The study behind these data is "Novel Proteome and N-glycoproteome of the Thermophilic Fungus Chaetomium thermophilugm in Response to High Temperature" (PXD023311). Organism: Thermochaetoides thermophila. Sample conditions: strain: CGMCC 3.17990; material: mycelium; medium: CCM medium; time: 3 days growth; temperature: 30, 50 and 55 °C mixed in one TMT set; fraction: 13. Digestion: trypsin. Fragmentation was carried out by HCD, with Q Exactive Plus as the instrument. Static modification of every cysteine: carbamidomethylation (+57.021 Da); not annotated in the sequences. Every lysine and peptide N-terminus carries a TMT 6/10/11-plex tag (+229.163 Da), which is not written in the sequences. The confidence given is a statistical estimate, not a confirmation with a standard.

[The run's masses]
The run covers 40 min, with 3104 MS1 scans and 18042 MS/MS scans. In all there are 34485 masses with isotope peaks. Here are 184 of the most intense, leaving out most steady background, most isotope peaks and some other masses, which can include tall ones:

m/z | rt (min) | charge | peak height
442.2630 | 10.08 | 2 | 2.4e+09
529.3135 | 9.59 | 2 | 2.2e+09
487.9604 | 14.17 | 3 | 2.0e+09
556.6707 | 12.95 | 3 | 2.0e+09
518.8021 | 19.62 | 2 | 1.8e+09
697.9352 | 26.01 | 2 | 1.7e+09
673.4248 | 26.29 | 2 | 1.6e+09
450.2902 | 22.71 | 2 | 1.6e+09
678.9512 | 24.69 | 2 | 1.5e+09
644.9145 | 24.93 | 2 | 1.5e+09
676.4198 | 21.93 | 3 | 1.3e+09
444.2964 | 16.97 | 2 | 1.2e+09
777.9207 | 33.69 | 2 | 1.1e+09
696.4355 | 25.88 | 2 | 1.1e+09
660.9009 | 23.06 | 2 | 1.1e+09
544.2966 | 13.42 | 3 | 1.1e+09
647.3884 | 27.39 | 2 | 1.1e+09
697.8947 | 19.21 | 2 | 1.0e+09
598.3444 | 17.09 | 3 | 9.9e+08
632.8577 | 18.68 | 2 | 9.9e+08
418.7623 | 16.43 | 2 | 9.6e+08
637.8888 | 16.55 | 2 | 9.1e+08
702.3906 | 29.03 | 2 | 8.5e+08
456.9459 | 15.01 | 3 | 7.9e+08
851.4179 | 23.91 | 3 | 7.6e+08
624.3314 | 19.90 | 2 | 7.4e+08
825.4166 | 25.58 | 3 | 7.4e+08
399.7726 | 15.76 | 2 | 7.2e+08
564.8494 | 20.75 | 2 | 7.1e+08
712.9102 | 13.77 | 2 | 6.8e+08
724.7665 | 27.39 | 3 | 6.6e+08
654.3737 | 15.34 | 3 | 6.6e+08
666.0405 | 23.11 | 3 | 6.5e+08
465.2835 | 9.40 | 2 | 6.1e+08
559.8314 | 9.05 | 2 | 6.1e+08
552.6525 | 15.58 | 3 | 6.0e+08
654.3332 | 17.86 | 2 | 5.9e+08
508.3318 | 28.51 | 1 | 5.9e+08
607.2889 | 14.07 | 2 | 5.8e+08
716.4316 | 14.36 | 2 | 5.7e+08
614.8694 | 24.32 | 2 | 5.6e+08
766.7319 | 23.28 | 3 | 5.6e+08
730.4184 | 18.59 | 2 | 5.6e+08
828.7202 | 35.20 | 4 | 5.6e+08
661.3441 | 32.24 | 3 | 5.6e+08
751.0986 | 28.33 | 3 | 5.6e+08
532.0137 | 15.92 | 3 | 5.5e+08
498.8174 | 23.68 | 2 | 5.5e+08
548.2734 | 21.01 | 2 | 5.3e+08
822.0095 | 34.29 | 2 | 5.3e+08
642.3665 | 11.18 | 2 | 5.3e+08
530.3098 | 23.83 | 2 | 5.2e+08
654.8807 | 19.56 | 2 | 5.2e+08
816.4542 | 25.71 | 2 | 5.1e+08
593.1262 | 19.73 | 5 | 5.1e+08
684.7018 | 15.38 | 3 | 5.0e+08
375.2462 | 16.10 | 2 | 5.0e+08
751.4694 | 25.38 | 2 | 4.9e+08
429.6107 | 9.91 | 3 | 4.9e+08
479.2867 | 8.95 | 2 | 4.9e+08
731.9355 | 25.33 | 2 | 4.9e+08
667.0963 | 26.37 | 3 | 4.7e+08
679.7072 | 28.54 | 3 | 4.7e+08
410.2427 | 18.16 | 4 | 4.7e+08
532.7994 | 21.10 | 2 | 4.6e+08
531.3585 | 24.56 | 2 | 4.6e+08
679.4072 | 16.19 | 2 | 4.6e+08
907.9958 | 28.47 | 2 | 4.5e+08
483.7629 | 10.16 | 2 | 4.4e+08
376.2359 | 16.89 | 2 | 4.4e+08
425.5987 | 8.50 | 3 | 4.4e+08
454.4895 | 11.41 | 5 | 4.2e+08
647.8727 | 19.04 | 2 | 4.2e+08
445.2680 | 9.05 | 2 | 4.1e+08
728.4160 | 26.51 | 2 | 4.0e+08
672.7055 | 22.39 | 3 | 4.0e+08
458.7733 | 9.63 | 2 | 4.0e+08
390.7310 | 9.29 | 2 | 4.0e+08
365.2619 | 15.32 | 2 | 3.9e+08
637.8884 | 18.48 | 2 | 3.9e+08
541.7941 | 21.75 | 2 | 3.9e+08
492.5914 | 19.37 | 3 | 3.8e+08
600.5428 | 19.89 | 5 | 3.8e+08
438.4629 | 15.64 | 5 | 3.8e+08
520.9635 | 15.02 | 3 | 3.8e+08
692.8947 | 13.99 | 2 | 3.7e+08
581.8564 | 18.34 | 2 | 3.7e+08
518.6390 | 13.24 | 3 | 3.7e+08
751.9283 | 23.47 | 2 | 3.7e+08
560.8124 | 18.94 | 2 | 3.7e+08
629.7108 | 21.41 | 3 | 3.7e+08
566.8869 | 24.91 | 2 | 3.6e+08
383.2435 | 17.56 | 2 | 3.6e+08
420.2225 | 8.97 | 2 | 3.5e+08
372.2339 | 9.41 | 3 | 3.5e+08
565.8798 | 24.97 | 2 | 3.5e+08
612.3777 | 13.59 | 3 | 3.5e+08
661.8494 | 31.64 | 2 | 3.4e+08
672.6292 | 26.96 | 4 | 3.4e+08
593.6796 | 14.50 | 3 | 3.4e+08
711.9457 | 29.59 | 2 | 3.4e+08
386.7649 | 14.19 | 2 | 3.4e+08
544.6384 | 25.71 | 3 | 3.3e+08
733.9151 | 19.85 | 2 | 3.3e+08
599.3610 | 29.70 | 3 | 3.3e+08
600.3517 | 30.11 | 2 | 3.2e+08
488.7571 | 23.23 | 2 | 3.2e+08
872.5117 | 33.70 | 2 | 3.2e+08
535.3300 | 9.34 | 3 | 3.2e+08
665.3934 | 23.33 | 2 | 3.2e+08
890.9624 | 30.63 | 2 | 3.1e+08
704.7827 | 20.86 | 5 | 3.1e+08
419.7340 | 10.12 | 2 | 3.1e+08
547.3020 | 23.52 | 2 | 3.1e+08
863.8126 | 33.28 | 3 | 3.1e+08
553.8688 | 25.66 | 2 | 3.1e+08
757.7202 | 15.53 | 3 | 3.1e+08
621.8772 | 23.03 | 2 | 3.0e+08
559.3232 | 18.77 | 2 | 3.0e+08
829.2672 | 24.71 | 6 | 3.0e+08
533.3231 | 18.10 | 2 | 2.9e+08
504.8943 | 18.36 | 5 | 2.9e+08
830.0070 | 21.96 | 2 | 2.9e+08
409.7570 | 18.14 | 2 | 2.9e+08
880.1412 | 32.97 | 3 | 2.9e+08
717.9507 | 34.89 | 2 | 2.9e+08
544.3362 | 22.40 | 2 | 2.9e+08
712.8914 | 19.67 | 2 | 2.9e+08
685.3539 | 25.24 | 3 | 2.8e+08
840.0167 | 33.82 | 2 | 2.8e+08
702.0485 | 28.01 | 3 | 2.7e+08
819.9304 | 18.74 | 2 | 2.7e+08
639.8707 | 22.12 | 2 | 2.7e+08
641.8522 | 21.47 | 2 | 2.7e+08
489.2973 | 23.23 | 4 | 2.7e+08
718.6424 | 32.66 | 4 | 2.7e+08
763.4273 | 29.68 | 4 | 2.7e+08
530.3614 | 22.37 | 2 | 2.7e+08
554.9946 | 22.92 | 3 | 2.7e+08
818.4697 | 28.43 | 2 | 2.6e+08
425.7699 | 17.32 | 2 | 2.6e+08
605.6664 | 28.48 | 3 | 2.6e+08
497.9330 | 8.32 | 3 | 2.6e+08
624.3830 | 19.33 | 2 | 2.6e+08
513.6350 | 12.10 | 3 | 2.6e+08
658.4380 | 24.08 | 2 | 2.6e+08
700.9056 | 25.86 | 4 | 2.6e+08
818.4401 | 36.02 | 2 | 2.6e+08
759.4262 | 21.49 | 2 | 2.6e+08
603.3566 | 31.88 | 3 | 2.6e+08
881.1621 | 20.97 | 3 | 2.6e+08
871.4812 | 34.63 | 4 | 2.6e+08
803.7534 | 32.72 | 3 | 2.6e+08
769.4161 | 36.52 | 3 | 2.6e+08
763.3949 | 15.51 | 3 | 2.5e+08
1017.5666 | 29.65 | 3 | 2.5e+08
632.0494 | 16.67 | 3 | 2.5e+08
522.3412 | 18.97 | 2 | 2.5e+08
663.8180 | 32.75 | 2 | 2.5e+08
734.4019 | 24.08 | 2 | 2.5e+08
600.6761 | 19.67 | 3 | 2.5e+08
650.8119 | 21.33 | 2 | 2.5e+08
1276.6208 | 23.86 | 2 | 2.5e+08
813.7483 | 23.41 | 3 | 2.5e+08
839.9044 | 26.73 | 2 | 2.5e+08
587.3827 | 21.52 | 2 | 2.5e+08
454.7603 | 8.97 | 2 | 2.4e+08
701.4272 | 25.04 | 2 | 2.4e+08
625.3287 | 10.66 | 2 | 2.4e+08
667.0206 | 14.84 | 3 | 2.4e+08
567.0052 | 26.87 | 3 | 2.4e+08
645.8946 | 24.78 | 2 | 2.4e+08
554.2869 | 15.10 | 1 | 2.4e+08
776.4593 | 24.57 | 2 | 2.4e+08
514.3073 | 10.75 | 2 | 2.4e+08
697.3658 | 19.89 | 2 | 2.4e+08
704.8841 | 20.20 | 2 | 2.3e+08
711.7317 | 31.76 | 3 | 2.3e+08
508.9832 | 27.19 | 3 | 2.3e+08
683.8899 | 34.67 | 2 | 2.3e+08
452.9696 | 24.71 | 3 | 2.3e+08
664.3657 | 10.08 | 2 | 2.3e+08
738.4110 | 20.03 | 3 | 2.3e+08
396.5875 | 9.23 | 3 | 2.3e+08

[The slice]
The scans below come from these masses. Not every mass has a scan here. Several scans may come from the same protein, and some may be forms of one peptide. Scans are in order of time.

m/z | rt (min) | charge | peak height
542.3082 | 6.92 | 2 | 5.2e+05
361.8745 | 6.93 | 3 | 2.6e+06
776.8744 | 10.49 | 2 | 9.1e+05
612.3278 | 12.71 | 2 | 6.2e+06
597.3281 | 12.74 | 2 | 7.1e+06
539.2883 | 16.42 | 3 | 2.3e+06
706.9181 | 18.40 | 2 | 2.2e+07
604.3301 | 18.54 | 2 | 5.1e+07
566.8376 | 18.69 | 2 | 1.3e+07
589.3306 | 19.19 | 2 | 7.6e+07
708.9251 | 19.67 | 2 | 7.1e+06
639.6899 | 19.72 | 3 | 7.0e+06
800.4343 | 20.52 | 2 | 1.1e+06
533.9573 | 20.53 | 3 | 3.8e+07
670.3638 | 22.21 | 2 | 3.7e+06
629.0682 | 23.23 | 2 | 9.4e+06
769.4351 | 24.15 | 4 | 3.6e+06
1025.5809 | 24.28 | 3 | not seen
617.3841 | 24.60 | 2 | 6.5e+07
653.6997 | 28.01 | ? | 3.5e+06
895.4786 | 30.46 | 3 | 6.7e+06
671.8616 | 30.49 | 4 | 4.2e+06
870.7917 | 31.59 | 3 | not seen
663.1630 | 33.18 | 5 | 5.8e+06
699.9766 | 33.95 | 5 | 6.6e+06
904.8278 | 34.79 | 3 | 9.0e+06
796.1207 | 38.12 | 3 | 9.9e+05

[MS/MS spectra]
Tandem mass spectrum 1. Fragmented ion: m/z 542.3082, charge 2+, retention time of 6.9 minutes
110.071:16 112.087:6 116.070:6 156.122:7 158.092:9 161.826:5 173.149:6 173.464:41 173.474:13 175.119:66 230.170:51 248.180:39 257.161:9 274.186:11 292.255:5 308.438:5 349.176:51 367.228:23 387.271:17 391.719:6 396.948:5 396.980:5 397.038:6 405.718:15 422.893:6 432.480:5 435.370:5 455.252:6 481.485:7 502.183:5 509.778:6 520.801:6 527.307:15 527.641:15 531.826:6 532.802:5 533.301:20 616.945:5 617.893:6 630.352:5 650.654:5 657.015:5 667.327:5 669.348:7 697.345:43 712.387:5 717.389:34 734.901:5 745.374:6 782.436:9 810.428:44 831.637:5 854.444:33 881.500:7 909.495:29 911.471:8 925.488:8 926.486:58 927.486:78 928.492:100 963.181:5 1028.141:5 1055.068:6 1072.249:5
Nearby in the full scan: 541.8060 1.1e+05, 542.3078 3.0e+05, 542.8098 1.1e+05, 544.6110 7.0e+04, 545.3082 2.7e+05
Peak identities:
- y1 +R, 175.12
- y2 +V, 274.19
- y3 +L, 387.27
- y5 +NE, 630.35
- y6 +S, 717.39
- b1 +H, 367.23
- b4 +SNE, 697.35
- b4 2+, 349.18
- b5 +L, 810.43
- b5 2+, 405.72
- b6 +V, 909.50
- b6 2+, 455.25
- y1-NH3, 158.09
- y2-NH3, 257.16
- a4, 669.35
- a5, 782.44
- a6, 881.50
- precursor-H2O 2+, 533.30
- immonium H, 110.07
- immonium R-NH3, 112.09
- intact tag, 230.17
Top hit: HSNELVR
Est. probability: 0.95
Alternative assignments: none in contention
From: Structural maintenance of chromosomes protein (CTHT_0033000, G0S5H7, Chaetomium thermophilum)

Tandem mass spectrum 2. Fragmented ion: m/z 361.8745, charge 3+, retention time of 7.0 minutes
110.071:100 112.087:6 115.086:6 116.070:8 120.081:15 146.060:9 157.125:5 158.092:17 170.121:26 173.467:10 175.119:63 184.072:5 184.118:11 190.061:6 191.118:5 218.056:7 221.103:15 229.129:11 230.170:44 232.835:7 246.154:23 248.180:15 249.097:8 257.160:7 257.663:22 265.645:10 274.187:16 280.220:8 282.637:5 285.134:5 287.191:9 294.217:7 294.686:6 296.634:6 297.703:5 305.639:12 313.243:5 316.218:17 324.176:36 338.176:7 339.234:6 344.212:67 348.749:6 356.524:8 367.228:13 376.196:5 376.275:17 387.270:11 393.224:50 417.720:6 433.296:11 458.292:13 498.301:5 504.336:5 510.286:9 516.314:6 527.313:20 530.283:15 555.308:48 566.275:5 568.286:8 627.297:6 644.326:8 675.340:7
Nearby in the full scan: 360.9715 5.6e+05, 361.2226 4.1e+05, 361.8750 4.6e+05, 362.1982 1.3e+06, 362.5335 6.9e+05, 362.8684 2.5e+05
Same neutral mass as scan 1, in a different charge state and at about the same time. Shared peaks include scan 1's b1, y1, y2 and y3.
Peak identities:
- y1 +R, 175.12
- y2 +V, 274.19
- y3 +L, 387.27
- y4 +E, 516.31
- b1 +H, 367.23
- b1 2+, 184.12
- y1-NH3, 158.09
- y2-NH3, 257.16
- y4-H2O, 498.30
- a1, 339.23
- immonium H, 110.07
- immonium R-NH3, 112.09
- intact tag, 230.17
Top hit: HSNELVR
Est. probability: 0.99
Alternative assignments: none in contention
From: Structural maintenance of chromosomes protein (CTHT_0033000, G0S5H7, Chaetomium thermophilum)

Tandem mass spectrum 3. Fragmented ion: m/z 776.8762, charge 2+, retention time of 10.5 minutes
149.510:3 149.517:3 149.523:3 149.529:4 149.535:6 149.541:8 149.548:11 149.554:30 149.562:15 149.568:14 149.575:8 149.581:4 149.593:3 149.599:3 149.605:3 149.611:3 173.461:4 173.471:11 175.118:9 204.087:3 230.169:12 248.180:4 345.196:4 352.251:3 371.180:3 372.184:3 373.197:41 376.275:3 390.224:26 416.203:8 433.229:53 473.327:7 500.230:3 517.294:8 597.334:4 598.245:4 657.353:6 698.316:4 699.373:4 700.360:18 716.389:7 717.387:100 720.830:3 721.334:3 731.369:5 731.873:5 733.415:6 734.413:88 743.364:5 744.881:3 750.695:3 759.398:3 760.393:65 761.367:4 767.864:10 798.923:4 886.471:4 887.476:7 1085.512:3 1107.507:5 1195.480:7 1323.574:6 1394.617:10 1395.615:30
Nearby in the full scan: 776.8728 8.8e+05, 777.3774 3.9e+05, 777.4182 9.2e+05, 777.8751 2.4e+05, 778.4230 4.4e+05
Peak identities: nothing assigned
Top hit: no confident match

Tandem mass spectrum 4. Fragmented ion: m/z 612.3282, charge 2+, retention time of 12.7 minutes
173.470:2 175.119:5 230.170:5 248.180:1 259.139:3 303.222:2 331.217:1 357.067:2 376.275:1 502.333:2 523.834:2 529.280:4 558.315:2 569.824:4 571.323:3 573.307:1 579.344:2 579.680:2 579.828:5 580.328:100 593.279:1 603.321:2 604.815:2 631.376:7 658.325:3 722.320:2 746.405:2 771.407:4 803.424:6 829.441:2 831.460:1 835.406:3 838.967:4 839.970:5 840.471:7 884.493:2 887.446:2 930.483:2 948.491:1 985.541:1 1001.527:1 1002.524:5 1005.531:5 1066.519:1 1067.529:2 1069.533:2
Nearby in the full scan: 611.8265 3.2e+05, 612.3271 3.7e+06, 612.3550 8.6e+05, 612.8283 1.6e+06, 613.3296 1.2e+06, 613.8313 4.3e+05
Peak identities:
- y1 +R, 175.12
- y4 +IIT, 502.33
- y5 +E, 631.38
- y6 +D, 746.41
- b1 +T, 331.22
- b3 +M(ox)D, 593.28
- b4 +E, 722.32
- b5 +I, 835.41
- b6 +I, 948.49
- y2-NH3, 259.14
- y7-CH4SO, 829.44
- b3-CH4SO, 529.28
- b4-CH4SO, 658.33
- b5-CH4SO, 771.41
- b6-CH4SO, 884.49
- b6-H2O, 930.48
- b7-CH4SO, 985.54
- a1, 303.22
- precursor-CH4SO 2+, 580.33
- precursor-H2O 2+, 603.32
- intact tag, 230.17
Top hit: TM(ox)DEIITR
Est. probability: 0.90
Alternative assignments: none in contention
From: Nucleoporin NSP1 (NSP1, G0SBQ3, Chaetomium thermophilum)

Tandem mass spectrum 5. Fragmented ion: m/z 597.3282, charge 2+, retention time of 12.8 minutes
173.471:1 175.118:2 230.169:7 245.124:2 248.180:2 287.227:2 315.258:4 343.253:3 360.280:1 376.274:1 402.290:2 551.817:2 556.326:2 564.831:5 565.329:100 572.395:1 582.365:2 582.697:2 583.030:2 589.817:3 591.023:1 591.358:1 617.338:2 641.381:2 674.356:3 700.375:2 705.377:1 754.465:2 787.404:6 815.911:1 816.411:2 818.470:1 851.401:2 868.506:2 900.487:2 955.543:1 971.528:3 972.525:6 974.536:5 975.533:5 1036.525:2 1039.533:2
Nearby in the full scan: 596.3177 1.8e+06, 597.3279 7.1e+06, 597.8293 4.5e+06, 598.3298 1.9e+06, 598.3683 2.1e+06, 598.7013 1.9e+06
Peak identities:
- y1 +R, 175.12
- y6, 617.34
- y8 +SM(ox), 851.40
- b1 +I, 343.25
- b5, 705.38
- y2-NH3, 245.12
- y7-CH4SO, 700.38
- y8-CH4SO, 787.40
- b5-CH4SO, 641.38
- b6-CH4SO, 754.47
- b7-CH4SO, 868.51
- b8-CH4SO, 955.54
- a1, 315.26
- a2, 402.29
- precursor-CH4SO 2+, 565.33
- intact tag, 230.17
Top hit: ISM(ox)AGLNSR
Est. probability: 0.90
Alternative assignments: none in contention
From: Aspartate aminotransferase (CTHT_0031520, G0S4M3, Chaetomium thermophilum)

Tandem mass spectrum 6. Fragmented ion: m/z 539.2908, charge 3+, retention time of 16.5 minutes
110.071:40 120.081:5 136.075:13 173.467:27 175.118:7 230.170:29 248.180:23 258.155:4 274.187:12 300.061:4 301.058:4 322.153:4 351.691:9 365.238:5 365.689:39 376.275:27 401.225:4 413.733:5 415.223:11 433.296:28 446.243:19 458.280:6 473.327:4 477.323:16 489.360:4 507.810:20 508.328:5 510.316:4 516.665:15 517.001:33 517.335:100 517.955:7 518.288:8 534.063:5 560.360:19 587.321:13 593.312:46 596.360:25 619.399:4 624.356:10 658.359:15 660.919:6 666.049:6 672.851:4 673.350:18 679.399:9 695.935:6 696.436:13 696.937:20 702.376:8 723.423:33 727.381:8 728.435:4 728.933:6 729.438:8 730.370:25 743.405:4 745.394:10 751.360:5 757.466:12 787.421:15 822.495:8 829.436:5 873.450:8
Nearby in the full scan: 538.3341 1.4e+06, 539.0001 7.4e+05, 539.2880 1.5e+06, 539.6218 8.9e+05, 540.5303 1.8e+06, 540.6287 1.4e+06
Peak identities:
- y1 +K, 376.28
- y2 +T, 477.32
- y3 +M(ox), 624.36
- y4 +Y, 787.42
- b2 +TD, 446.24
- b3 +F, 593.31
- b4 +H, 730.37
- b4 2+, 365.69
- b5 +V, 829.44
- b5 2+, 415.22
- y3-CH4SO, 560.36
- y4-CH4SO, 723.42
- y5-CH4SO, 822.50
- a4, 702.38
- precursor-CH4SO 3+, 517.96
- immonium H, 110.07
- immonium F, 120.08
- immonium Y, 136.08
- intact tag, 230.17
- precursor-CH4SO 3+ M+1, 518.29
Top hit: TDFHVYM(ox)TK
Est. probability: 0.99
Alternative assignments: none in contention
From: Aspartate aminotransferase (CTHT_0031520, G0S4M3, Chaetomium thermophilum)

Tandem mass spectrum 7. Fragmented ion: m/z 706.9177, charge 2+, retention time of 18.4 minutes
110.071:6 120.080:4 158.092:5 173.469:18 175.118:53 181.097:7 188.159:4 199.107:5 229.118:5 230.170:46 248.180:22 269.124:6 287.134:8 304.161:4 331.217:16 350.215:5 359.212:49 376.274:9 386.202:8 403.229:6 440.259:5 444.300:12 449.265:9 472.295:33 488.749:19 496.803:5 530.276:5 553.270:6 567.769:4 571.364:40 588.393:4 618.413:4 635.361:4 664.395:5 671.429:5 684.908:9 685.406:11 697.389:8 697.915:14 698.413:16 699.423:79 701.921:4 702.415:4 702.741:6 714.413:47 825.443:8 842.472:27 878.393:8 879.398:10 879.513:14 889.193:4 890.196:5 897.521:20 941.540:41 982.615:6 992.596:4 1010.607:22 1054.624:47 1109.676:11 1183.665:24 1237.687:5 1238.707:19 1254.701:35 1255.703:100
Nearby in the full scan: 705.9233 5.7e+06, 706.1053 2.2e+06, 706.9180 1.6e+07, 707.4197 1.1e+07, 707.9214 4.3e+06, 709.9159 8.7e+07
Peak identities:
- y1 +R, 175.12
- y2 +E, 304.16
- y3 +V, 403.23
- y6 +PTI, 714.41
- y7 +Q, 842.47
- y8 +V, 941.54
- y9 +I, 1054.62
- b1 +E, 359.21
- b2 +I, 472.30
- b3 +V, 571.36
- b4 +Q, 699.42
- b6 +PT, 897.52
- b7 +I, 1010.61
- b8 +V, 1109.68
- b9 +E, 1238.71
- y1-NH3, 158.09
- y2-NH3, 287.13
- y3-NH3, 386.20
- y6-NH3, 697.39
- y7-NH3, 825.44
- b6-H2O, 879.51
- b7-H2O, 992.60
- a1, 331.22
- a2, 444.30
- a4, 671.43
- a7, 982.62
- precursor-H2O 2+, 697.92
- int. PT-H2O, 181.10
- int. PT, 199.11
- int. VE, 229.12
- intact tag, 230.17
- precursor-H2O 2+ M+1, 698.41
Top hit: EIVQPTIVER
Est. probability: 0.99
Alternative assignments: none in contention
From: Methylenetetrahydrofolate reductase-like protein (CTHT_0033700, G0S5U9, Chaetomium thermophilum)

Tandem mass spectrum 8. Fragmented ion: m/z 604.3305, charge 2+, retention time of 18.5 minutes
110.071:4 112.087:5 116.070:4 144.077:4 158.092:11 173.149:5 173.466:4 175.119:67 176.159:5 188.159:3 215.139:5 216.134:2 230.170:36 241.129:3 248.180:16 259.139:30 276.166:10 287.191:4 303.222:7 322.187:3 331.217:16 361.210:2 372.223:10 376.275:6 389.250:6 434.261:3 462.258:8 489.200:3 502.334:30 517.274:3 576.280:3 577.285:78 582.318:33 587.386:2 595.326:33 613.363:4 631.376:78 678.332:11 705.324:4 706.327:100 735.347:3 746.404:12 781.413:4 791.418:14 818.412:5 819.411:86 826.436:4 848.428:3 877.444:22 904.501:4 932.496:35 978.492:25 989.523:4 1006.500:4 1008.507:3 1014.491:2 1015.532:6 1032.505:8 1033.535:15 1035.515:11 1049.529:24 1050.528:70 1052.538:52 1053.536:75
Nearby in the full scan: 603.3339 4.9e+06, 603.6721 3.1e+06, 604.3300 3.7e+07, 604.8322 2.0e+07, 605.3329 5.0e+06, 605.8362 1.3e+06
Compared with scan 4, the neutral mass is about 16.00 Da lighter. Shared peaks include scan 4's b1, y1, y4, y5 and y6. Shifted by that mass: scan 4's b3 to 577.29, b4 to 706.33, b5 to 819.41, b6 to 932.50.
Peak identities:
- y1 +R, 175.12
- y2 +T, 276.17
- y3 +I, 389.25
- y4 +I, 502.33
- y5 +E, 631.38
- y6 +D, 746.40
- y7 +M, 877.44
- b1 +T, 331.22
- b2 +M, 462.26
- b3 +D, 577.29
- b4 +E, 706.33
- b5 +I, 819.41
- b6 +I, 932.50
- b7 +T, 1033.54
- y1-NH3, 158.09
- y2-NH3, 259.14
- y3-NH3, 372.22
- y5-H2O, 613.36
- b7-H2O, 1015.53
- a1, 303.22
- a2, 434.26
- a4, 678.33
- a5, 791.42
- a6, 904.50
- precursor-H2O 2+, 595.33
- int. IT, 215.14
- int. MDEI, 489.20
- immonium R-NH3, 112.09
- intact tag, 230.17
Top hit: TMDEIITR
Est. probability: 0.99
Alternative assignments: none in contention
From: Nucleoporin NSP1 (NSP1, G0SBQ3, Chaetomium thermophilum)

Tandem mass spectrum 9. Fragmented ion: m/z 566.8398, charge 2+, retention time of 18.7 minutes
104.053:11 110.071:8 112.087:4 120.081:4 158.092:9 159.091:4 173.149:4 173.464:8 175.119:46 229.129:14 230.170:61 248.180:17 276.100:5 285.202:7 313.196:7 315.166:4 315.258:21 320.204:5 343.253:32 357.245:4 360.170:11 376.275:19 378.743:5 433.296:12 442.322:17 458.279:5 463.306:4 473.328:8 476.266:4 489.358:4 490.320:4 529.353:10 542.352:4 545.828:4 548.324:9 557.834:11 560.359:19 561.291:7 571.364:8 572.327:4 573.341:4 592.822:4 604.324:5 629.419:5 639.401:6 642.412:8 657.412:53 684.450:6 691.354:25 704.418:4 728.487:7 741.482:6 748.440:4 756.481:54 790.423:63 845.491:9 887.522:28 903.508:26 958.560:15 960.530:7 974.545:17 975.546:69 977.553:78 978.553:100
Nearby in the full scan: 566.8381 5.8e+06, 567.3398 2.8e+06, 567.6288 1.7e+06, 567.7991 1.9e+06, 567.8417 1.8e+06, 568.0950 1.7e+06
Peak identities:
- y1 +R, 175.12
- y4 +VMA, 476.27
- y5 +Q, 604.32
- y6 +S, 691.35
- y7 +V, 790.42
- b1 +I, 343.25
- b2 +V, 442.32
- b3 +S, 529.35
- b4 +Q, 657.41
- b5 +V, 756.48
- b6 +M, 887.52
- b7 +A, 958.56
- y1-NH3, 158.09
- y2-NH3, 229.13
- y3-NH3, 360.17
- b4-H2O, 639.40
- a1, 315.26
- a4, 629.42
- a5, 728.49
- precursor-H2O 2+, 557.83
- int. VSQ, 315.17
- immonium M, 104.05
- immonium R-NH3, 112.09
- intact tag, 230.17
Top hit: IVSQVMAR
Est. probability: 0.99
Alternative assignments: none in contention
From: Protein phosphatase (CTHT_0060920, G0SF61, Chaetomium thermophilum)

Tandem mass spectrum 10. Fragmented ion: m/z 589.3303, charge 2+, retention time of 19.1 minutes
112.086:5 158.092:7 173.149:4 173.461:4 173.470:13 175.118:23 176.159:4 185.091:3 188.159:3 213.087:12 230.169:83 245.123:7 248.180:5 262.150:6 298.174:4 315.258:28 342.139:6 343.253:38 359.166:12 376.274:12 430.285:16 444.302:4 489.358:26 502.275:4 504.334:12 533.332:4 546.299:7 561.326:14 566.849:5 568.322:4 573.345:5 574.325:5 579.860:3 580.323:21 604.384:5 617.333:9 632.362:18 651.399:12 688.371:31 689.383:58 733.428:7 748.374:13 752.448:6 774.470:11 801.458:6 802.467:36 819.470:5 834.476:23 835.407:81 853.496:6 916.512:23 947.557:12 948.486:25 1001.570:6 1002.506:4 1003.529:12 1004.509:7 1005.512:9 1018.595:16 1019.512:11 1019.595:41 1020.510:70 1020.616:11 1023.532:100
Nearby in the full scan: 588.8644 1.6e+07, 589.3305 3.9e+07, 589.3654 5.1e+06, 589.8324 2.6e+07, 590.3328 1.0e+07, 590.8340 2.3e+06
Against scan 5, the neutral mass is about 16.00 Da lighter. The peaks in common include scan 5's b1, y1 and y6. Moved by the same mass: scan 5's b5 to 689.38, y8 to 835.41.
Peak identities:
- y1 +R, 175.12
- y2 +S, 262.15
- y5 +GLN, 546.30
- y6 +A, 617.33
- y7 +M, 748.37
- y8 +S, 835.41
- b1 +I, 343.25
- b2 +S, 430.29
- b3 +M, 561.33
- b4 +A, 632.36
- b5 +G, 689.38
- b6 +L, 802.47
- b7 +N, 916.51
- y1-NH3, 158.09
- y2-NH3, 245.12
- y3-NH3, 359.17
- a1, 315.26
- a3, 533.33
- a6, 774.47
- precursor-H2O 2+, 580.32
- immonium R-NH3, 112.09
- intact tag, 230.17
Top hit: ISMAGLNSR
Est. probability: 0.99
Alternative assignments: none in contention
From: Aspartate aminotransferase (CTHT_0031520, G0S4M3, Chaetomium thermophilum)

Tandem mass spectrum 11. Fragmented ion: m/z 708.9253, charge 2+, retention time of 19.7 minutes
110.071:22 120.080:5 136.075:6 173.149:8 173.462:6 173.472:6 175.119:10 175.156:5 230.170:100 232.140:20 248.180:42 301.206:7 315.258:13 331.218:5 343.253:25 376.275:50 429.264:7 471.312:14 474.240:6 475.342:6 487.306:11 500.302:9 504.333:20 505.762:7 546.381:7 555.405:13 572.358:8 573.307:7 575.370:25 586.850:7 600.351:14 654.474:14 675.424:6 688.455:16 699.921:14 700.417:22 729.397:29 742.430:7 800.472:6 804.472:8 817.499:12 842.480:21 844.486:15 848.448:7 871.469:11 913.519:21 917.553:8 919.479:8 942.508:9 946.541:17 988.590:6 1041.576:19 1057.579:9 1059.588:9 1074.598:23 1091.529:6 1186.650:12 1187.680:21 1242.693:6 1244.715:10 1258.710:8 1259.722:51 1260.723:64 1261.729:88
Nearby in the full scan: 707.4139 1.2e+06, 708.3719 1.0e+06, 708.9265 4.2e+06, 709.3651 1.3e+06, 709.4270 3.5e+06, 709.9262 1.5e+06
Peak identities:
- y1 +K, 376.28
- y2 +V, 475.34
- y3 +A, 546.38
- y4 +E, 675.42
- y5 +E, 804.47
- y6 +L, 917.55
- y7 +A, 988.59
- b1 +A, 301.21
- b2 +Q, 429.26
- b3 +A, 500.30
- b5 +LE, 742.43
- b6 +E, 871.47
- b7 +A, 942.51
- b8 +V, 1041.58
- precursor-H2O 2+, 699.92
- precursor-NH3 2+, 700.42
- intact tag, 230.17
Top hit: AQALEEAVK
Est. probability: 0.99
Alternative assignments: none in contention
From: Structural maintenance of chromosomes protein (CTHT_0033000, G0S5H7, Chaetomium thermophilum)
Likely co-fragmented peptide: LQEELAQK (2+, m/z 708.93): b2 471.31, y2 504.33, y3 575.37, b3 600.35, y4 688.46, b4 729.40, y5 817.50, b5 842.48, b6 913.52, y6 946.54, y7 1074.60

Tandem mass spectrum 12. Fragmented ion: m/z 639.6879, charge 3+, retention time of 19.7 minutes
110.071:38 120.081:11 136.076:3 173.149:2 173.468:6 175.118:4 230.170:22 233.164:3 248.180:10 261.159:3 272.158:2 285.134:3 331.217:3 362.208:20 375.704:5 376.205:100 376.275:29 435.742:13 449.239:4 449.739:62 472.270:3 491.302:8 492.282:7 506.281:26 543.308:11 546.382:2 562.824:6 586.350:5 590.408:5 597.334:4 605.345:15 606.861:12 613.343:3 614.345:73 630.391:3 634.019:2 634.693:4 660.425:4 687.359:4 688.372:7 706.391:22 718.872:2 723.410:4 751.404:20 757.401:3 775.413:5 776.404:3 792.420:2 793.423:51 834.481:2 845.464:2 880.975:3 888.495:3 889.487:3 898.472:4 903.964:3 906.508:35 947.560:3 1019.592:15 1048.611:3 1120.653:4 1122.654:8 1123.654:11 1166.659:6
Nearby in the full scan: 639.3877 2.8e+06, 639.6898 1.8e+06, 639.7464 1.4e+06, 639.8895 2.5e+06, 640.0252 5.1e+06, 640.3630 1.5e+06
Peak identities:
- y1 +K, 376.28
- y2 +D, 491.30
- y3 +N, 605.35
- y4 +T, 706.39
- y5 +S, 793.42
- y6 +L, 906.51
- y7 +L, 1019.59
- y8 +F, 1166.66
- b2 +QN, 472.27
- b3 +A, 543.31
- b4 +A, 614.35
- b5 +H, 751.40
- b5 2+, 376.21
- b6 +F, 898.47
- b6 2+, 449.74
- b7 2+ +L, 506.28
- b8 2+ +L, 562.82
- y5-H2O, 775.41
- y5-NH3, 776.40
- y6-H2O, 888.50
- y6-NH3, 889.49
- b9-H2O 2+, 597.33
- a4, 586.35
- a5, 723.41
- precursor-NH3 3+, 634.02
- int. FL-CO, 233.16
- int. FL, 261.16
- int. HF, 285.13
- immonium H, 110.07
- immonium F, 120.08
- intact tag, 230.17
Top hit: QNAAHFLLSTNDK
Est. probability: 0.99
Alternative assignments: none in contention
From: Protein phosphatase PP2A regulatory subunit B (CTHT_0010180, G0S0I9, Chaetomium thermophilum)

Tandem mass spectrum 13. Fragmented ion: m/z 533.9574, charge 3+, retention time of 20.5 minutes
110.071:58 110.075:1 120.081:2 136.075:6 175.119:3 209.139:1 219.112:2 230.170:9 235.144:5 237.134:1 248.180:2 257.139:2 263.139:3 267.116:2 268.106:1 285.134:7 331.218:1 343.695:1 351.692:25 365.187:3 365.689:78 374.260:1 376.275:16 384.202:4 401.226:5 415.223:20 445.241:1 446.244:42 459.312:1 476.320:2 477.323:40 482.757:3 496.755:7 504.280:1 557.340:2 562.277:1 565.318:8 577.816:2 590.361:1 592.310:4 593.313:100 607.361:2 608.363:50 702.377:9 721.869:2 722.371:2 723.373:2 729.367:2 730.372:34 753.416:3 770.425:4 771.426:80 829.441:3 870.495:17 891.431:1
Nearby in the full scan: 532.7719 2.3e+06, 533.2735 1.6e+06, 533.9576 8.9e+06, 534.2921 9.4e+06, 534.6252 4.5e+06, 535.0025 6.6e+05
Compared with scan 6, this peptide measures about 16.00 Da lighter. Recurring here: that scan's b2, b3, b4, b4 2+, b5, b5 2+, y1 and y2. Shifted by that mass: scan 6's y3 to 608.36, y4 to 771.43.
Peak identities:
- y1 +K, 376.28
- y2 +T, 477.32
- y3 +M, 608.36
- y4 +Y, 771.43
- y5 +V, 870.50
- y6 2+ +H, 504.28
- y7 2+ +F, 577.82
- b1 +T, 331.22
- b2 +D, 446.24
- b3 +F, 593.31
- b4 +H, 730.37
- b4 2+, 365.69
- b5 +V, 829.44
- b5 2+, 415.22
- b6 2+ +Y, 496.76
- b7 2+ +M, 562.28
- y2-H2O, 459.31
- y4-H2O, 753.42
- a3, 565.32
- a4, 702.38
- int. HV-CO, 209.14
- int. VY-CO, 235.14
- int. HV, 237.13
- int. FH-CO, 257.14
- int. VY, 263.14
- int. FH, 285.13
- int. FHV, 384.20
- immonium H, 110.07
- immonium F, 120.08
- immonium Y, 136.08
- intact tag, 230.17
Top hit: TDFHVYMTK
Est. probability: 0.99
Alternative assignments: none in contention
From: Aspartate aminotransferase (CTHT_0031520, G0S4M3, Chaetomium thermophilum)

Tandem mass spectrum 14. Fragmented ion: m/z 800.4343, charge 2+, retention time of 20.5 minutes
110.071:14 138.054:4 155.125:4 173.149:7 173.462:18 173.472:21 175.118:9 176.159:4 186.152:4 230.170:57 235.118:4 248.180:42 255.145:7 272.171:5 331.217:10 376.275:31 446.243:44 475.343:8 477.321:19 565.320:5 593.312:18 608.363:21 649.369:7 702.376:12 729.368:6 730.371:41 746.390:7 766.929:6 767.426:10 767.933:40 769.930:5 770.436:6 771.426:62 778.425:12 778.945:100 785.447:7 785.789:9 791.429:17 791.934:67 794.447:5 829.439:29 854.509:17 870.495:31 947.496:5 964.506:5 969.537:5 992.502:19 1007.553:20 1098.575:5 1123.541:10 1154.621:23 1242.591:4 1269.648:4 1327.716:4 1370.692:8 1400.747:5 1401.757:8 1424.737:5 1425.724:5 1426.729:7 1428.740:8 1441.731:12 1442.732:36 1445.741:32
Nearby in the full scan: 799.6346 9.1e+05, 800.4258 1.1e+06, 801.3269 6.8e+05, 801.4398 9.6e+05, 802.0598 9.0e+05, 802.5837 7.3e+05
Same neutral mass as scan 13, in a different charge state and at about the same time. The peaks in common include that scan's b3, b4, b5, y1, y2, y3, y4 and y5.
Peak identities:
- y1 +K, 376.28
- y2 +T, 477.32
- y3 +M, 608.36
- y4 +Y, 771.43
- y5 +V, 870.50
- y6 +H, 1007.55
- y7 +F, 1154.62
- y8 +D, 1269.65
- b1 +T, 331.22
- b2 +D, 446.24
- b3 +F, 593.31
- b4 +H, 730.37
- b5 +V, 829.44
- b6 +Y, 992.50
- b7 +M, 1123.54
- a3, 565.32
- a4, 702.38
- a6, 964.51
- precursor-H2O 2+, 791.43
- immonium H, 110.07
- intact tag, 230.17
Top hit: TDFHVYMTK
Est. probability: 0.99
Alternative assignments: none in contention
From: Aspartate aminotransferase (CTHT_0031520, G0S4M3, Chaetomium thermophilum)

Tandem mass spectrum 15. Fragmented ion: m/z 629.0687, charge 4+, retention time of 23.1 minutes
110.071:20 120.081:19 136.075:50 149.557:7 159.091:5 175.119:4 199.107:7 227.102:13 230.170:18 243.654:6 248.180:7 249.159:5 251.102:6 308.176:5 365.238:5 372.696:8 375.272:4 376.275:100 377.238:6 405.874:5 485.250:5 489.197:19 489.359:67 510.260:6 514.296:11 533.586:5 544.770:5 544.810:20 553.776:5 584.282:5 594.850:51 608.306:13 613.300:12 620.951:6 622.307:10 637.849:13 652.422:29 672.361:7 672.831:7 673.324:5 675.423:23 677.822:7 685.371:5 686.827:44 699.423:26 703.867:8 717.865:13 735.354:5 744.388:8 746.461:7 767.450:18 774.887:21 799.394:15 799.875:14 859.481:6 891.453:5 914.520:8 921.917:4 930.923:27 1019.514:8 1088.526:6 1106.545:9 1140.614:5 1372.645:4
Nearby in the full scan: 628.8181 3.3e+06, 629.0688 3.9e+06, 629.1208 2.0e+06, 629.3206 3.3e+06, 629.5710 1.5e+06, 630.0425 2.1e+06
Peak identities:
- y1 +K, 376.28
- y2 +L, 489.36
- y3 +Y, 652.42
- y4 +D, 767.45
- y5 +F, 914.52
- y7 +PE, 1140.61
- y9 2+ +HE, 703.87
- b1 +F, 377.24
- b2 +H, 514.30
- b3 2+ +T, 308.18
- b4 +E, 744.39
- b4 2+, 372.70
- b5 +F, 891.45
- b6 +Q, 1019.51
- b6 2+, 510.26
- b7 +S, 1106.55
- b7 2+, 553.78
- b8 2+ +H, 622.31
- b9 +E, 1372.65
- b9 2+, 686.83
- b10 2+ +P, 735.35
- b11 2+ +E, 799.88
- b11 3+, 533.59
- b13 2+ +FD, 930.92
- b13 3+, 620.95
- b7-H2O, 1088.53
- b7-H2O 2+, 544.77
- b8-H2O 2+, 613.30
- b9-H2O 2+, 677.82
- b13-H2O 2+, 921.92
- int. EP-CO, 199.11
- int. EP, 227.10
- int. PEFD, 489.20
- immonium H, 110.07
- immonium F, 120.08
- immonium Y, 136.08
- intact tag, 230.17
Top hit: FHTEFQSHEPEFDYLK via the M+1 peak
Est. probability: 0.99
Alternative assignments: none in contention
From: Protein phosphatase PP2A regulatory subunit B (CTHT_0010180, G0S0I9, Chaetomium thermophilum)

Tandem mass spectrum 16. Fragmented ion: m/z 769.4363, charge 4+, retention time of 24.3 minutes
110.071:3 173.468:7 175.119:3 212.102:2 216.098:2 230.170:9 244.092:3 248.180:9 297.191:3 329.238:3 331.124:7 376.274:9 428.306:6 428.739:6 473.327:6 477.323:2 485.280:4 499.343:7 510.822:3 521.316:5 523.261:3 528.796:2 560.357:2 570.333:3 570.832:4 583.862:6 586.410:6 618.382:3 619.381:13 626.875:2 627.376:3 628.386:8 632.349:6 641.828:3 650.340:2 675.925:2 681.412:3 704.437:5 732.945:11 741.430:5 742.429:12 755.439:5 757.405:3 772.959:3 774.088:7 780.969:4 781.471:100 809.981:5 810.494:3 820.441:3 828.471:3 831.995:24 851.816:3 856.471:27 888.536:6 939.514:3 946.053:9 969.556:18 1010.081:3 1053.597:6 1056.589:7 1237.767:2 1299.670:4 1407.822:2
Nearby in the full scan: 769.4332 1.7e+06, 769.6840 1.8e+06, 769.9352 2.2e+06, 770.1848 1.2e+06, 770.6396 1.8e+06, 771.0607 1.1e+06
Peak identities:
- y1 +K, 376.27
- y3 +PI, 586.41
- y10 2+, 583.86
- y11 +A, 1237.77
- y11 2+, 619.38
- y12 2+ +I, 675.93
- y13 2+ +G, 704.44
- y14 2+ +G, 732.95
- y15 2+ +P, 781.47
- y15 3+, 521.32
- y16 2+ +T, 832.00
- y17 2+ +L, 888.54
- y18 2+ +D, 946.05
- y19 2+ +Q, 1010.08
- y20 2+ +S, 1053.60
- b1 +V, 329.24
- b2 +V, 428.31
- b3 +A, 499.34
- b4 +E, 628.39
- b5 +N, 742.43
- b6 +N, 856.47
- b7 +L, 969.56
- b8 +S, 1056.59
- b10 +QD, 1299.67
- y15-NH3 2+, 772.96
- a6, 828.47
- int. PGG, 212.10
- int. SQ, 216.10
- int. EN, 244.09
- int. SQD, 331.12
- intact tag, 230.17
Top hit: VVAENNLSQDLTPGGIAGGGGRPVPIK
Est. probability: 0.98
Alternative assignments: none in contention
From: Protein phosphatase PP2A regulatory subunit B (CTHT_0010180, G0S0I9, Chaetomium thermophilum)

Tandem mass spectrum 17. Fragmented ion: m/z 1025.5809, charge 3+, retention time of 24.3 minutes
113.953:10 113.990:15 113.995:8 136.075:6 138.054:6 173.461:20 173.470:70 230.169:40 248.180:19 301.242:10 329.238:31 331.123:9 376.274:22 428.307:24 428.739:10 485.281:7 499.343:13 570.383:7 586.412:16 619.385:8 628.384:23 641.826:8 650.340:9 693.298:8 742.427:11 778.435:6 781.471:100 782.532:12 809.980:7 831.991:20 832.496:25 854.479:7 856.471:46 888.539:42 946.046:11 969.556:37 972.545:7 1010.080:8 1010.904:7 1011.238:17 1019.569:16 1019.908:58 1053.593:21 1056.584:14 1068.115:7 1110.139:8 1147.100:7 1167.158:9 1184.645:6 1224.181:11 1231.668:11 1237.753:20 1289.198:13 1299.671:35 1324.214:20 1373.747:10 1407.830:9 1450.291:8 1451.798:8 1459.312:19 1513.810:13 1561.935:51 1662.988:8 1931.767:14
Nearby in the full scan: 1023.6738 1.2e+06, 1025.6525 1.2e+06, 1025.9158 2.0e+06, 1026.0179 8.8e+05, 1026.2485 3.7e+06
Same neutral mass as scan 16, in a different charge state and at about the same time. The peaks in common include that scan's y11, y11 2+, y15 2+, y16 2+, y17 2+, y18 2+, y19 2+ and y20 2+.
Peak identities:
- y1 +K, 376.27
- y3 +PI, 586.41
- y5 +PV, 782.53
- y11, 1237.75
- y11 2+, 619.39
- y15, 1561.94
- y15 2+, 781.47
- y16 +T, 1662.99
- y16 2+, 831.99
- y17 2+ +L, 888.54
- y18 2+ +D, 946.05
- y19 2+ +Q, 1010.08
- y20 2+ +S, 1053.59
- y21 2+ +L, 1110.14
- y22 2+ +N, 1167.16
- y23 2+ +N, 1224.18
- y25 2+ +AE, 1324.21
- y26 2+ +V, 1373.75
- b1 +V, 329.24
- b2 +V, 428.31
- b3 +A, 499.34
- b4 +E, 628.38
- b5 +N, 742.43
- b6 +N, 856.47
- b7 +L, 969.56
- b8 +S, 1056.58
- b9 +Q, 1184.65
- b10 +D, 1299.67
- b12 +LT, 1513.81
- b22 2+, 1147.10
- a1, 301.24
- precursor-H2O 3+, 1019.57
- precursor-NH3 3+, 1019.91
- int. SQD, 331.12
- intact tag, 230.17
- y16 2+ M+1, 832.50
Top hit: VVAENNLSQDLTPGGIAGGGGRPVPIK
Est. probability: 0.99
Alternative assignments: none in contention
From: Protein phosphatase PP2A regulatory subunit B (CTHT_0010180, G0S0I9, Chaetomium thermophilum)

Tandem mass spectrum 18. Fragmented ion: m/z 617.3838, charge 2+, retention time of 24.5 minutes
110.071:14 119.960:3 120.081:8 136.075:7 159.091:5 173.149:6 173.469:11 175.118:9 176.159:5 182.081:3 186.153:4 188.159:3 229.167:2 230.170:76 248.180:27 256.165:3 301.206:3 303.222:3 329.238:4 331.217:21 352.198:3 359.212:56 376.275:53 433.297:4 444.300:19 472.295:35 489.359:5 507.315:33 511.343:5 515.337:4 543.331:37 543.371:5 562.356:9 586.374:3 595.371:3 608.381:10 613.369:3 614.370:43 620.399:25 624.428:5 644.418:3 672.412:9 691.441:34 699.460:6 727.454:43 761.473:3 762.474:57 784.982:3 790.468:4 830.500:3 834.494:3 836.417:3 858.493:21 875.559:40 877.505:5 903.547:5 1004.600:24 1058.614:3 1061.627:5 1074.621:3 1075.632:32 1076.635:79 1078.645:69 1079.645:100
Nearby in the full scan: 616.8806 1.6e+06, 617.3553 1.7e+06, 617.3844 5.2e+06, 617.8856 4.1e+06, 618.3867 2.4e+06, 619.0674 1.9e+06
Peak identities:
- y1 +K, 376.28
- y2 +M, 507.32
- y3 +L, 620.40
- y4 +A, 691.44
- y5 +A, 762.47
- y6 +I, 875.56
- b1 +E, 359.21
- b2 +I, 472.30
- b3 +A, 543.33
- b4 +A, 614.37
- b5 +L, 727.45
- b6 +M, 858.49
- a1, 331.22
- a2, 444.30
- a3, 515.34
- a4, 586.37
- a5, 699.46
- a6, 830.50
- precursor-H2O 2+, 608.38
- int. IAA, 256.17
- intact tag, 230.17
Top hit: EIAALMK
Est. probability: 0.99
Alternative assignments: none in contention
From: Aspartate aminotransferase (CTHT_0031520, G0S4M3, Chaetomium thermophilum)

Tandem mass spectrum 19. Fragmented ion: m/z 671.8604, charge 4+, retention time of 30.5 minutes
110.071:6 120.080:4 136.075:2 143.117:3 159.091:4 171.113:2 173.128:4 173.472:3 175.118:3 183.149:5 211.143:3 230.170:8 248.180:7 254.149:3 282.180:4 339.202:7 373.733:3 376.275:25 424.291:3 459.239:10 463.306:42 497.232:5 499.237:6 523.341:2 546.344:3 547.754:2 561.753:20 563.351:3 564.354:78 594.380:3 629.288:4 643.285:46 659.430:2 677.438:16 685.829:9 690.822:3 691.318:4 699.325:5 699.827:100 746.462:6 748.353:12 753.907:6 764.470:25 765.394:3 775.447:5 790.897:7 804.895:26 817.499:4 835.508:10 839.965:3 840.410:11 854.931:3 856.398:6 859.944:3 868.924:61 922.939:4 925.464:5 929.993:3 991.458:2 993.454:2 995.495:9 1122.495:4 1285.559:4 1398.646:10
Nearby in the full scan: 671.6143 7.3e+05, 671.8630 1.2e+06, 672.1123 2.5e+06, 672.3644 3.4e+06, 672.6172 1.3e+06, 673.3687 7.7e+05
Peak identities:
- y1 +K, 376.28
- y2 +S, 463.31
- y3 +T, 564.35
- y4 +L, 677.44
- y5 +S, 764.47
- y6 +A, 835.51
- b2 +ND, 459.24
- b6, 856.40
- b7 +H, 993.45
- b7 2+, 497.23
- b8 +E, 1122.50
- b8 2+, 561.75
- b9 +Y, 1285.56
- b9 2+, 643.29
- b10 +L, 1398.65
- b10 2+, 699.83
- b11 2+ +P, 748.35
- b12 2+ +I, 804.90
- b13 2+ +A, 840.41
- b14 2+ +G, 868.92
- b15 2+ +L, 925.46
- y3-H2O, 546.34
- y4-H2O, 659.43
- y5-H2O, 746.46
- y5-H2O 2+, 373.73
- y6-H2O, 817.50
- b10-H2O 2+, 690.82
- b10-NH3 2+, 691.32
- b17-H2O 2+, 995.50
- int. GL-CO, 143.12
- int. GL, 171.11
- int. LP-CO, 183.15
- int. LP, 211.14
- int. PIA, 282.18
- int. PIAG, 339.20
- immonium H, 110.07
- immonium Y, 136.08
- intact tag, 230.17
Top hit: NDPDANHEYLPIAGLASLTSK
Est. probability: 0.99
Alternative assignments: none in contention
From: Aspartate aminotransferase (CTHT_0031520, G0S4M3, Chaetomium thermophilum)

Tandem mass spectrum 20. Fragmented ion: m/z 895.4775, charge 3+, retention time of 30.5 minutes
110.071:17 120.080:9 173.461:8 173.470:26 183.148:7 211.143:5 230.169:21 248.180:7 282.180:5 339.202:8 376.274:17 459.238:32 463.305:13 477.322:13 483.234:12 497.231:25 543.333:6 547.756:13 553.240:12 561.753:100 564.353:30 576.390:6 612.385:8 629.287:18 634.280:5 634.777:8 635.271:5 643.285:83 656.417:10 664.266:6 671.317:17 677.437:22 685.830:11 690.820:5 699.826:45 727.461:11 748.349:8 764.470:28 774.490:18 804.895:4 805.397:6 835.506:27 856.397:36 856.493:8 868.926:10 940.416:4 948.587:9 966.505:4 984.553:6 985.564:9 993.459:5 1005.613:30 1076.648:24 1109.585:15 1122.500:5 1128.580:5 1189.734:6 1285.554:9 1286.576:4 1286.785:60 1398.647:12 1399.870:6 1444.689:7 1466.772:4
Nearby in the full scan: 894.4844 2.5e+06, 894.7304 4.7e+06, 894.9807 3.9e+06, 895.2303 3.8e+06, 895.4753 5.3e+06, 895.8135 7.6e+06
Same neutral mass as scan 19, at another charge and at about the same time. Recurring here: scan 19's b12 2+, b14 2+, y1, y2, y3, y4, y5 and y6.
Peak identities:
- y1 +K, 376.27
- y2 +S, 463.31
- y3 +T, 564.35
- y4 +L, 677.44
- y5 +S, 764.47
- y6 +A, 835.51
- y7 +L, 948.59
- y8 +G, 1005.61
- y9 +A, 1076.65
- y10 +I, 1189.73
- y11 +P, 1286.79
- y12 +L, 1399.87
- b2 +ND, 459.24
- b4 +PD, 671.32
- b6 +AN, 856.40
- b7 +H, 993.46
- b7 2+, 497.23
- b8 +E, 1122.50
- b8 2+, 561.75
- b9 +Y, 1285.55
- b9 2+, 643.29
- b10 +L, 1398.65
- b10 2+, 699.83
- b11 2+ +P, 748.35
- b12 2+ +I, 804.90
- b14 2+ +AG, 868.93
- b8-NH3 2+, 553.24
- b9-H2O 2+, 634.28
- b9-NH3 2+, 634.78
- b10-H2O 2+, 690.82
- int. LP-CO, 183.15
- int. LP, 211.14
- int. PIA, 282.18
- int. PIAG, 339.20
- int. PDANHE, 664.27
- immonium H, 110.07
- intact tag, 230.17
- b12 2+ M+1, 805.40
Top hit: NDPDANHEYLPIAGLASLTSK
Est. probability: 0.99
Alternative assignments: none in contention
From: Aspartate aminotransferase (CTHT_0031520, G0S4M3, Chaetomium thermophilum)

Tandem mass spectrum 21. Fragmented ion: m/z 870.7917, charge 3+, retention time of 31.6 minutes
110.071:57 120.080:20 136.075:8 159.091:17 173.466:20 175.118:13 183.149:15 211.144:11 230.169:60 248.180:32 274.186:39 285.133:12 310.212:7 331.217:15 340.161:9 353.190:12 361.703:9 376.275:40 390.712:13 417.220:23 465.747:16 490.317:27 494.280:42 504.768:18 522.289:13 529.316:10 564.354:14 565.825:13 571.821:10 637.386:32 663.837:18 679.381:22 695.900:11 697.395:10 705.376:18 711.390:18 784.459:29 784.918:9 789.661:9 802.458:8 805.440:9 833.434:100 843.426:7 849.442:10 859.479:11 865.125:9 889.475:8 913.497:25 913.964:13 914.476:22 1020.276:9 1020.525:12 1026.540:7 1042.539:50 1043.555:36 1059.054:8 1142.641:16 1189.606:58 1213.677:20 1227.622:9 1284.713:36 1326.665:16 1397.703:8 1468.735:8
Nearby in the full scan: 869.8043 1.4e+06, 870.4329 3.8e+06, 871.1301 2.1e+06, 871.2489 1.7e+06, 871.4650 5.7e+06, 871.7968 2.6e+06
Peak identities:
- y1 +K, 376.28
- y2 +N, 490.32
- y3 +F, 637.39
- y4 +F, 784.46
- y5 +E, 913.50
- y6 +E, 1042.54
- y7 +F, 1189.61
- y8 +H, 1326.67
- y8 2+, 663.84
- y9 +A, 1397.70
- y10 +A, 1468.74
- y13 2+ +PIV, 889.48
- y16 2+ +PNQ, 1059.05
- b1 +T, 331.22
- b2 +Y, 494.28
- b4 +PN, 705.38
- b5 +Q, 833.43
- b8 +PIV, 1142.64
- b9 +A, 1213.68
- b10 +A, 1284.71
- b11 2+ +H, 711.39
- b12 2+ +F, 784.92
- b13 2+ +E, 849.44
- b14 2+ +E, 913.96
- b7-NH3, 1026.54
- a5, 805.44
- precursor-NH3 3+, 865.13
- int. PI-CO, 183.15
- int. PI, 211.14
- int. HF, 285.13
- int. PIV, 310.21
- int. PNQ, 340.16
- immonium H, 110.07
- immonium F, 120.08
- immonium Y, 136.08
- intact tag, 230.17
Top hit: TYPNQPIVAAHFEEFFNK
Est. probability: 0.99
Alternative assignments: none in contention
From: BRO1 domain-containing protein (CTHT_0020270, G0S3A2, Chaetomium thermophilum)

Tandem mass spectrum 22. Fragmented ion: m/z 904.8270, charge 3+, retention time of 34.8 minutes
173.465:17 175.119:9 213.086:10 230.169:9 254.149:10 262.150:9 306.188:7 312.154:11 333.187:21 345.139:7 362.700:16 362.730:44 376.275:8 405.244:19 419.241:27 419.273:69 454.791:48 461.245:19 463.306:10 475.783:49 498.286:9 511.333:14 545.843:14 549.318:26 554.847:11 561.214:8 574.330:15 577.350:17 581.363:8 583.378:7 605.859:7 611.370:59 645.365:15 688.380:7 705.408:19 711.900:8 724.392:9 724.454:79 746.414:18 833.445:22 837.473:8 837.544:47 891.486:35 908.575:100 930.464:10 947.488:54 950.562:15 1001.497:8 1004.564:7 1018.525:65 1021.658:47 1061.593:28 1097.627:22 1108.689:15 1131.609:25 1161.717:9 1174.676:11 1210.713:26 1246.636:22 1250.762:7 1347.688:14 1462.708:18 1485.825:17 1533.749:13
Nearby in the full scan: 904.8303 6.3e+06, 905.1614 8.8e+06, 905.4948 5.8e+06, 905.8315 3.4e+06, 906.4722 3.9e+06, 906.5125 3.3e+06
Peak identities:
- y1 +R, 175.12
- y2 +S, 262.15
- y3 +A, 333.19
- y4 +Q, 461.25
- y5 +L, 574.33
- y6 +A, 645.37
- y7 +T, 746.41
- y8 +S, 833.45
- y9 +N, 947.49
- y10 +A, 1018.53
- y11 +L, 1131.61
- y12 +D, 1246.64
- y13 +T, 1347.69
- y14 +D, 1462.71
- y15 +A, 1533.75
- b3 +GPN, 498.29
- b4 +I, 611.37
- b5 +I, 724.45
- b6 +L, 837.54
- b7 +A, 908.58
- b8 +I, 1021.66
- b9 +S, 1108.69
- b11 +AA, 1250.76
- y9-NH3, 930.46
- y10-NH3, 1001.50
- b10-H2O, 1161.72
- a4, 583.38
- int. SAAD, 345.14
- intact tag, 230.17
Top hit: GPNIILAISAADTDLANSTALQASR
Est. probability: 0.99
Alternative assignments: none in contention
From: Dynamin-like GTPase MGM1, mitochondrial (MGM1, G0SGC7, Chaetomium thermophilum)

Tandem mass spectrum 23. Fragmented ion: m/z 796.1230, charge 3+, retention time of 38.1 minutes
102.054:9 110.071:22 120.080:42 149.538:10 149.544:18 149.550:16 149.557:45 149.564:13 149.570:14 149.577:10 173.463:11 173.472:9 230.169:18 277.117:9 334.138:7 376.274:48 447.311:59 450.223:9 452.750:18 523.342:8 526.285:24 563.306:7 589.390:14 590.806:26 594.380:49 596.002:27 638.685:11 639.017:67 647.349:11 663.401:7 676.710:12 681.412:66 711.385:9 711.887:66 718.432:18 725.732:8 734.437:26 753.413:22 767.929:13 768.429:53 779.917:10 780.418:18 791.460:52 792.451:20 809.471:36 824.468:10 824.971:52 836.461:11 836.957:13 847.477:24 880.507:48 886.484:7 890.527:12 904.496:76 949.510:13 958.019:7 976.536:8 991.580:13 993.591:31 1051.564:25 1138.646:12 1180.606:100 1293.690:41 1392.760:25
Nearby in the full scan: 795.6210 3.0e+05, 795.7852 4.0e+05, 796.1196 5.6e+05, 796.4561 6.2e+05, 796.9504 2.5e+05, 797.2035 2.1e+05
Peak identities:
- y1 +K, 376.27
- y2 +A, 447.31
- y3 +F, 594.38
- y4 +S, 681.41
- y5 +Q, 809.47
- y6 +A, 880.51
- y7 +I, 993.59
- b3 +LFV, 589.39
- b4 +E, 718.43
- b5 +E, 847.48
- b6 +G, 904.50
- b7 +F, 1051.56
- b8 +E, 1180.61
- b9 +L, 1293.69
- b10 +V, 1392.76
- y4-H2O, 663.40
- y5-H2O, 791.46
- y5-NH3, 792.45
- b6-H2O, 886.48
- int. FE, 277.12
- int. EGF, 334.14
- immonium E, 102.05
- immonium F, 120.08
- intact tag, 230.17
Top hit: LFVEEGFELVIAQSFAK via the M+1 peak
Est. probability: 0.99
Alternative assignments: none in contention
From: Aspartate aminotransferase (CTHT_0031520, G0S4M3, Chaetomium thermophilum)

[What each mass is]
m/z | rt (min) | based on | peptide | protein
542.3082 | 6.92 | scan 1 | HSNELVR | Structural maintenance of chromosomes protein (G0S5H7)
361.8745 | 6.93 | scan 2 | HSNELVR | Structural maintenance of chromosomes protein (G0S5H7)
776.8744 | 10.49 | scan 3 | unlabelled | -
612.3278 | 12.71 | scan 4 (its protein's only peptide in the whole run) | TM(ox)DEIITR | NSP1 (rests on one peptide)
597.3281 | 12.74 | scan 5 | ISM(ox)AGLNSR | Aspartate aminotransferase (G0S4M3)
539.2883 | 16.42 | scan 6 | TDFHVYM(ox)TK | Aspartate aminotransferase (G0S4M3)
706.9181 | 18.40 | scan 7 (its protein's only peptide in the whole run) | EIVQPTIVER | Methylenetetrahydrofolate reductase-like protein (G0S5U9) (rests on one peptide)
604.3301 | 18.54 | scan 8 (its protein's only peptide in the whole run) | TMDEIITR | NSP1 (rests on one peptide)
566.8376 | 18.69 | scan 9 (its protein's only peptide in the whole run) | IVSQVMAR | Protein phosphatase (G0SF61) (rests on one peptide)
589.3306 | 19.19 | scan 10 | ISMAGLNSR | Aspartate aminotransferase (G0S4M3)
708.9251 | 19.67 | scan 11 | AQALEEAVK | Structural maintenance of chromosomes protein (G0S5H7)
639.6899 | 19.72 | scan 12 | QNAAHFLLSTNDK | Protein phosphatase PP2A regulatory subunit B (G0S0I9)
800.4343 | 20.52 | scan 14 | TDFHVYMTK | Aspartate aminotransferase (G0S4M3)
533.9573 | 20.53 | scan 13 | TDFHVYMTK | Aspartate aminotransferase (G0S4M3)
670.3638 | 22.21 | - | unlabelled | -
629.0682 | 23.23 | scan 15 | FHTEFQSHEPEFDYLK via the M+1 peak | Protein phosphatase PP2A regulatory subunit B (G0S0I9)
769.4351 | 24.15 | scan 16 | VVAENNLSQDLTPGGIAGGGGRPVPIK | Protein phosphatase PP2A regulatory subunit B (G0S0I9)
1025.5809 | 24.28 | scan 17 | VVAENNLSQDLTPGGIAGGGGRPVPIK | Protein phosphatase PP2A regulatory subunit B (G0S0I9)
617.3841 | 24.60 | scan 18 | EIAALMK | Aspartate aminotransferase (G0S4M3)
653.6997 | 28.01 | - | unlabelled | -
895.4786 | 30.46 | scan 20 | NDPDANHEYLPIAGLASLTSK | Aspartate aminotransferase (G0S4M3)
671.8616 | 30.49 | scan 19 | NDPDANHEYLPIAGLASLTSK | Aspartate aminotransferase (G0S4M3)
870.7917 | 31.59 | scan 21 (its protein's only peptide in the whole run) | TYPNQPIVAAHFEEFFNK | BRO1 domain-containing protein (G0S3A2) (rests on one peptide)
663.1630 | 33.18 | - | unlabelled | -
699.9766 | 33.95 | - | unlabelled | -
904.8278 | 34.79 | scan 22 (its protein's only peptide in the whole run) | GPNIILAISAADTDLANSTALQASR | MGM1 (rests on one peptide)
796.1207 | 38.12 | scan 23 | LFVEEGFELVIAQSFAK via the M+1 peak | Aspartate aminotransferase (G0S4M3)

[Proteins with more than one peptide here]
- Scans 1, 2 and 11: 2 peptides of Structural maintenance of chromosomes protein (CTHT_0033000, G0S5H7, Chaetomium thermophilum). These scans cover residues 298-306 and 308-314 of its 1179 residues.
- Scans 5, 6, 10, 13, 14, 18, 19, 20 and 23: 5 peptides of Aspartate aminotransferase (CTHT_0031520, G0S4M3, Chaetomium thermophilum). These scans cover residues 99-119, 242-248, 277-293, 414-422 and 426-434 of its 450 residues.
- Scans 12, 15, 16 and 17: 3 peptides of Protein phosphatase PP2A regulatory subunit B (CTHT_0010180, G0S0I9, Chaetomium thermophilum). These scans cover residues 69-84, 101-113 and 127-153 of its 477 residues.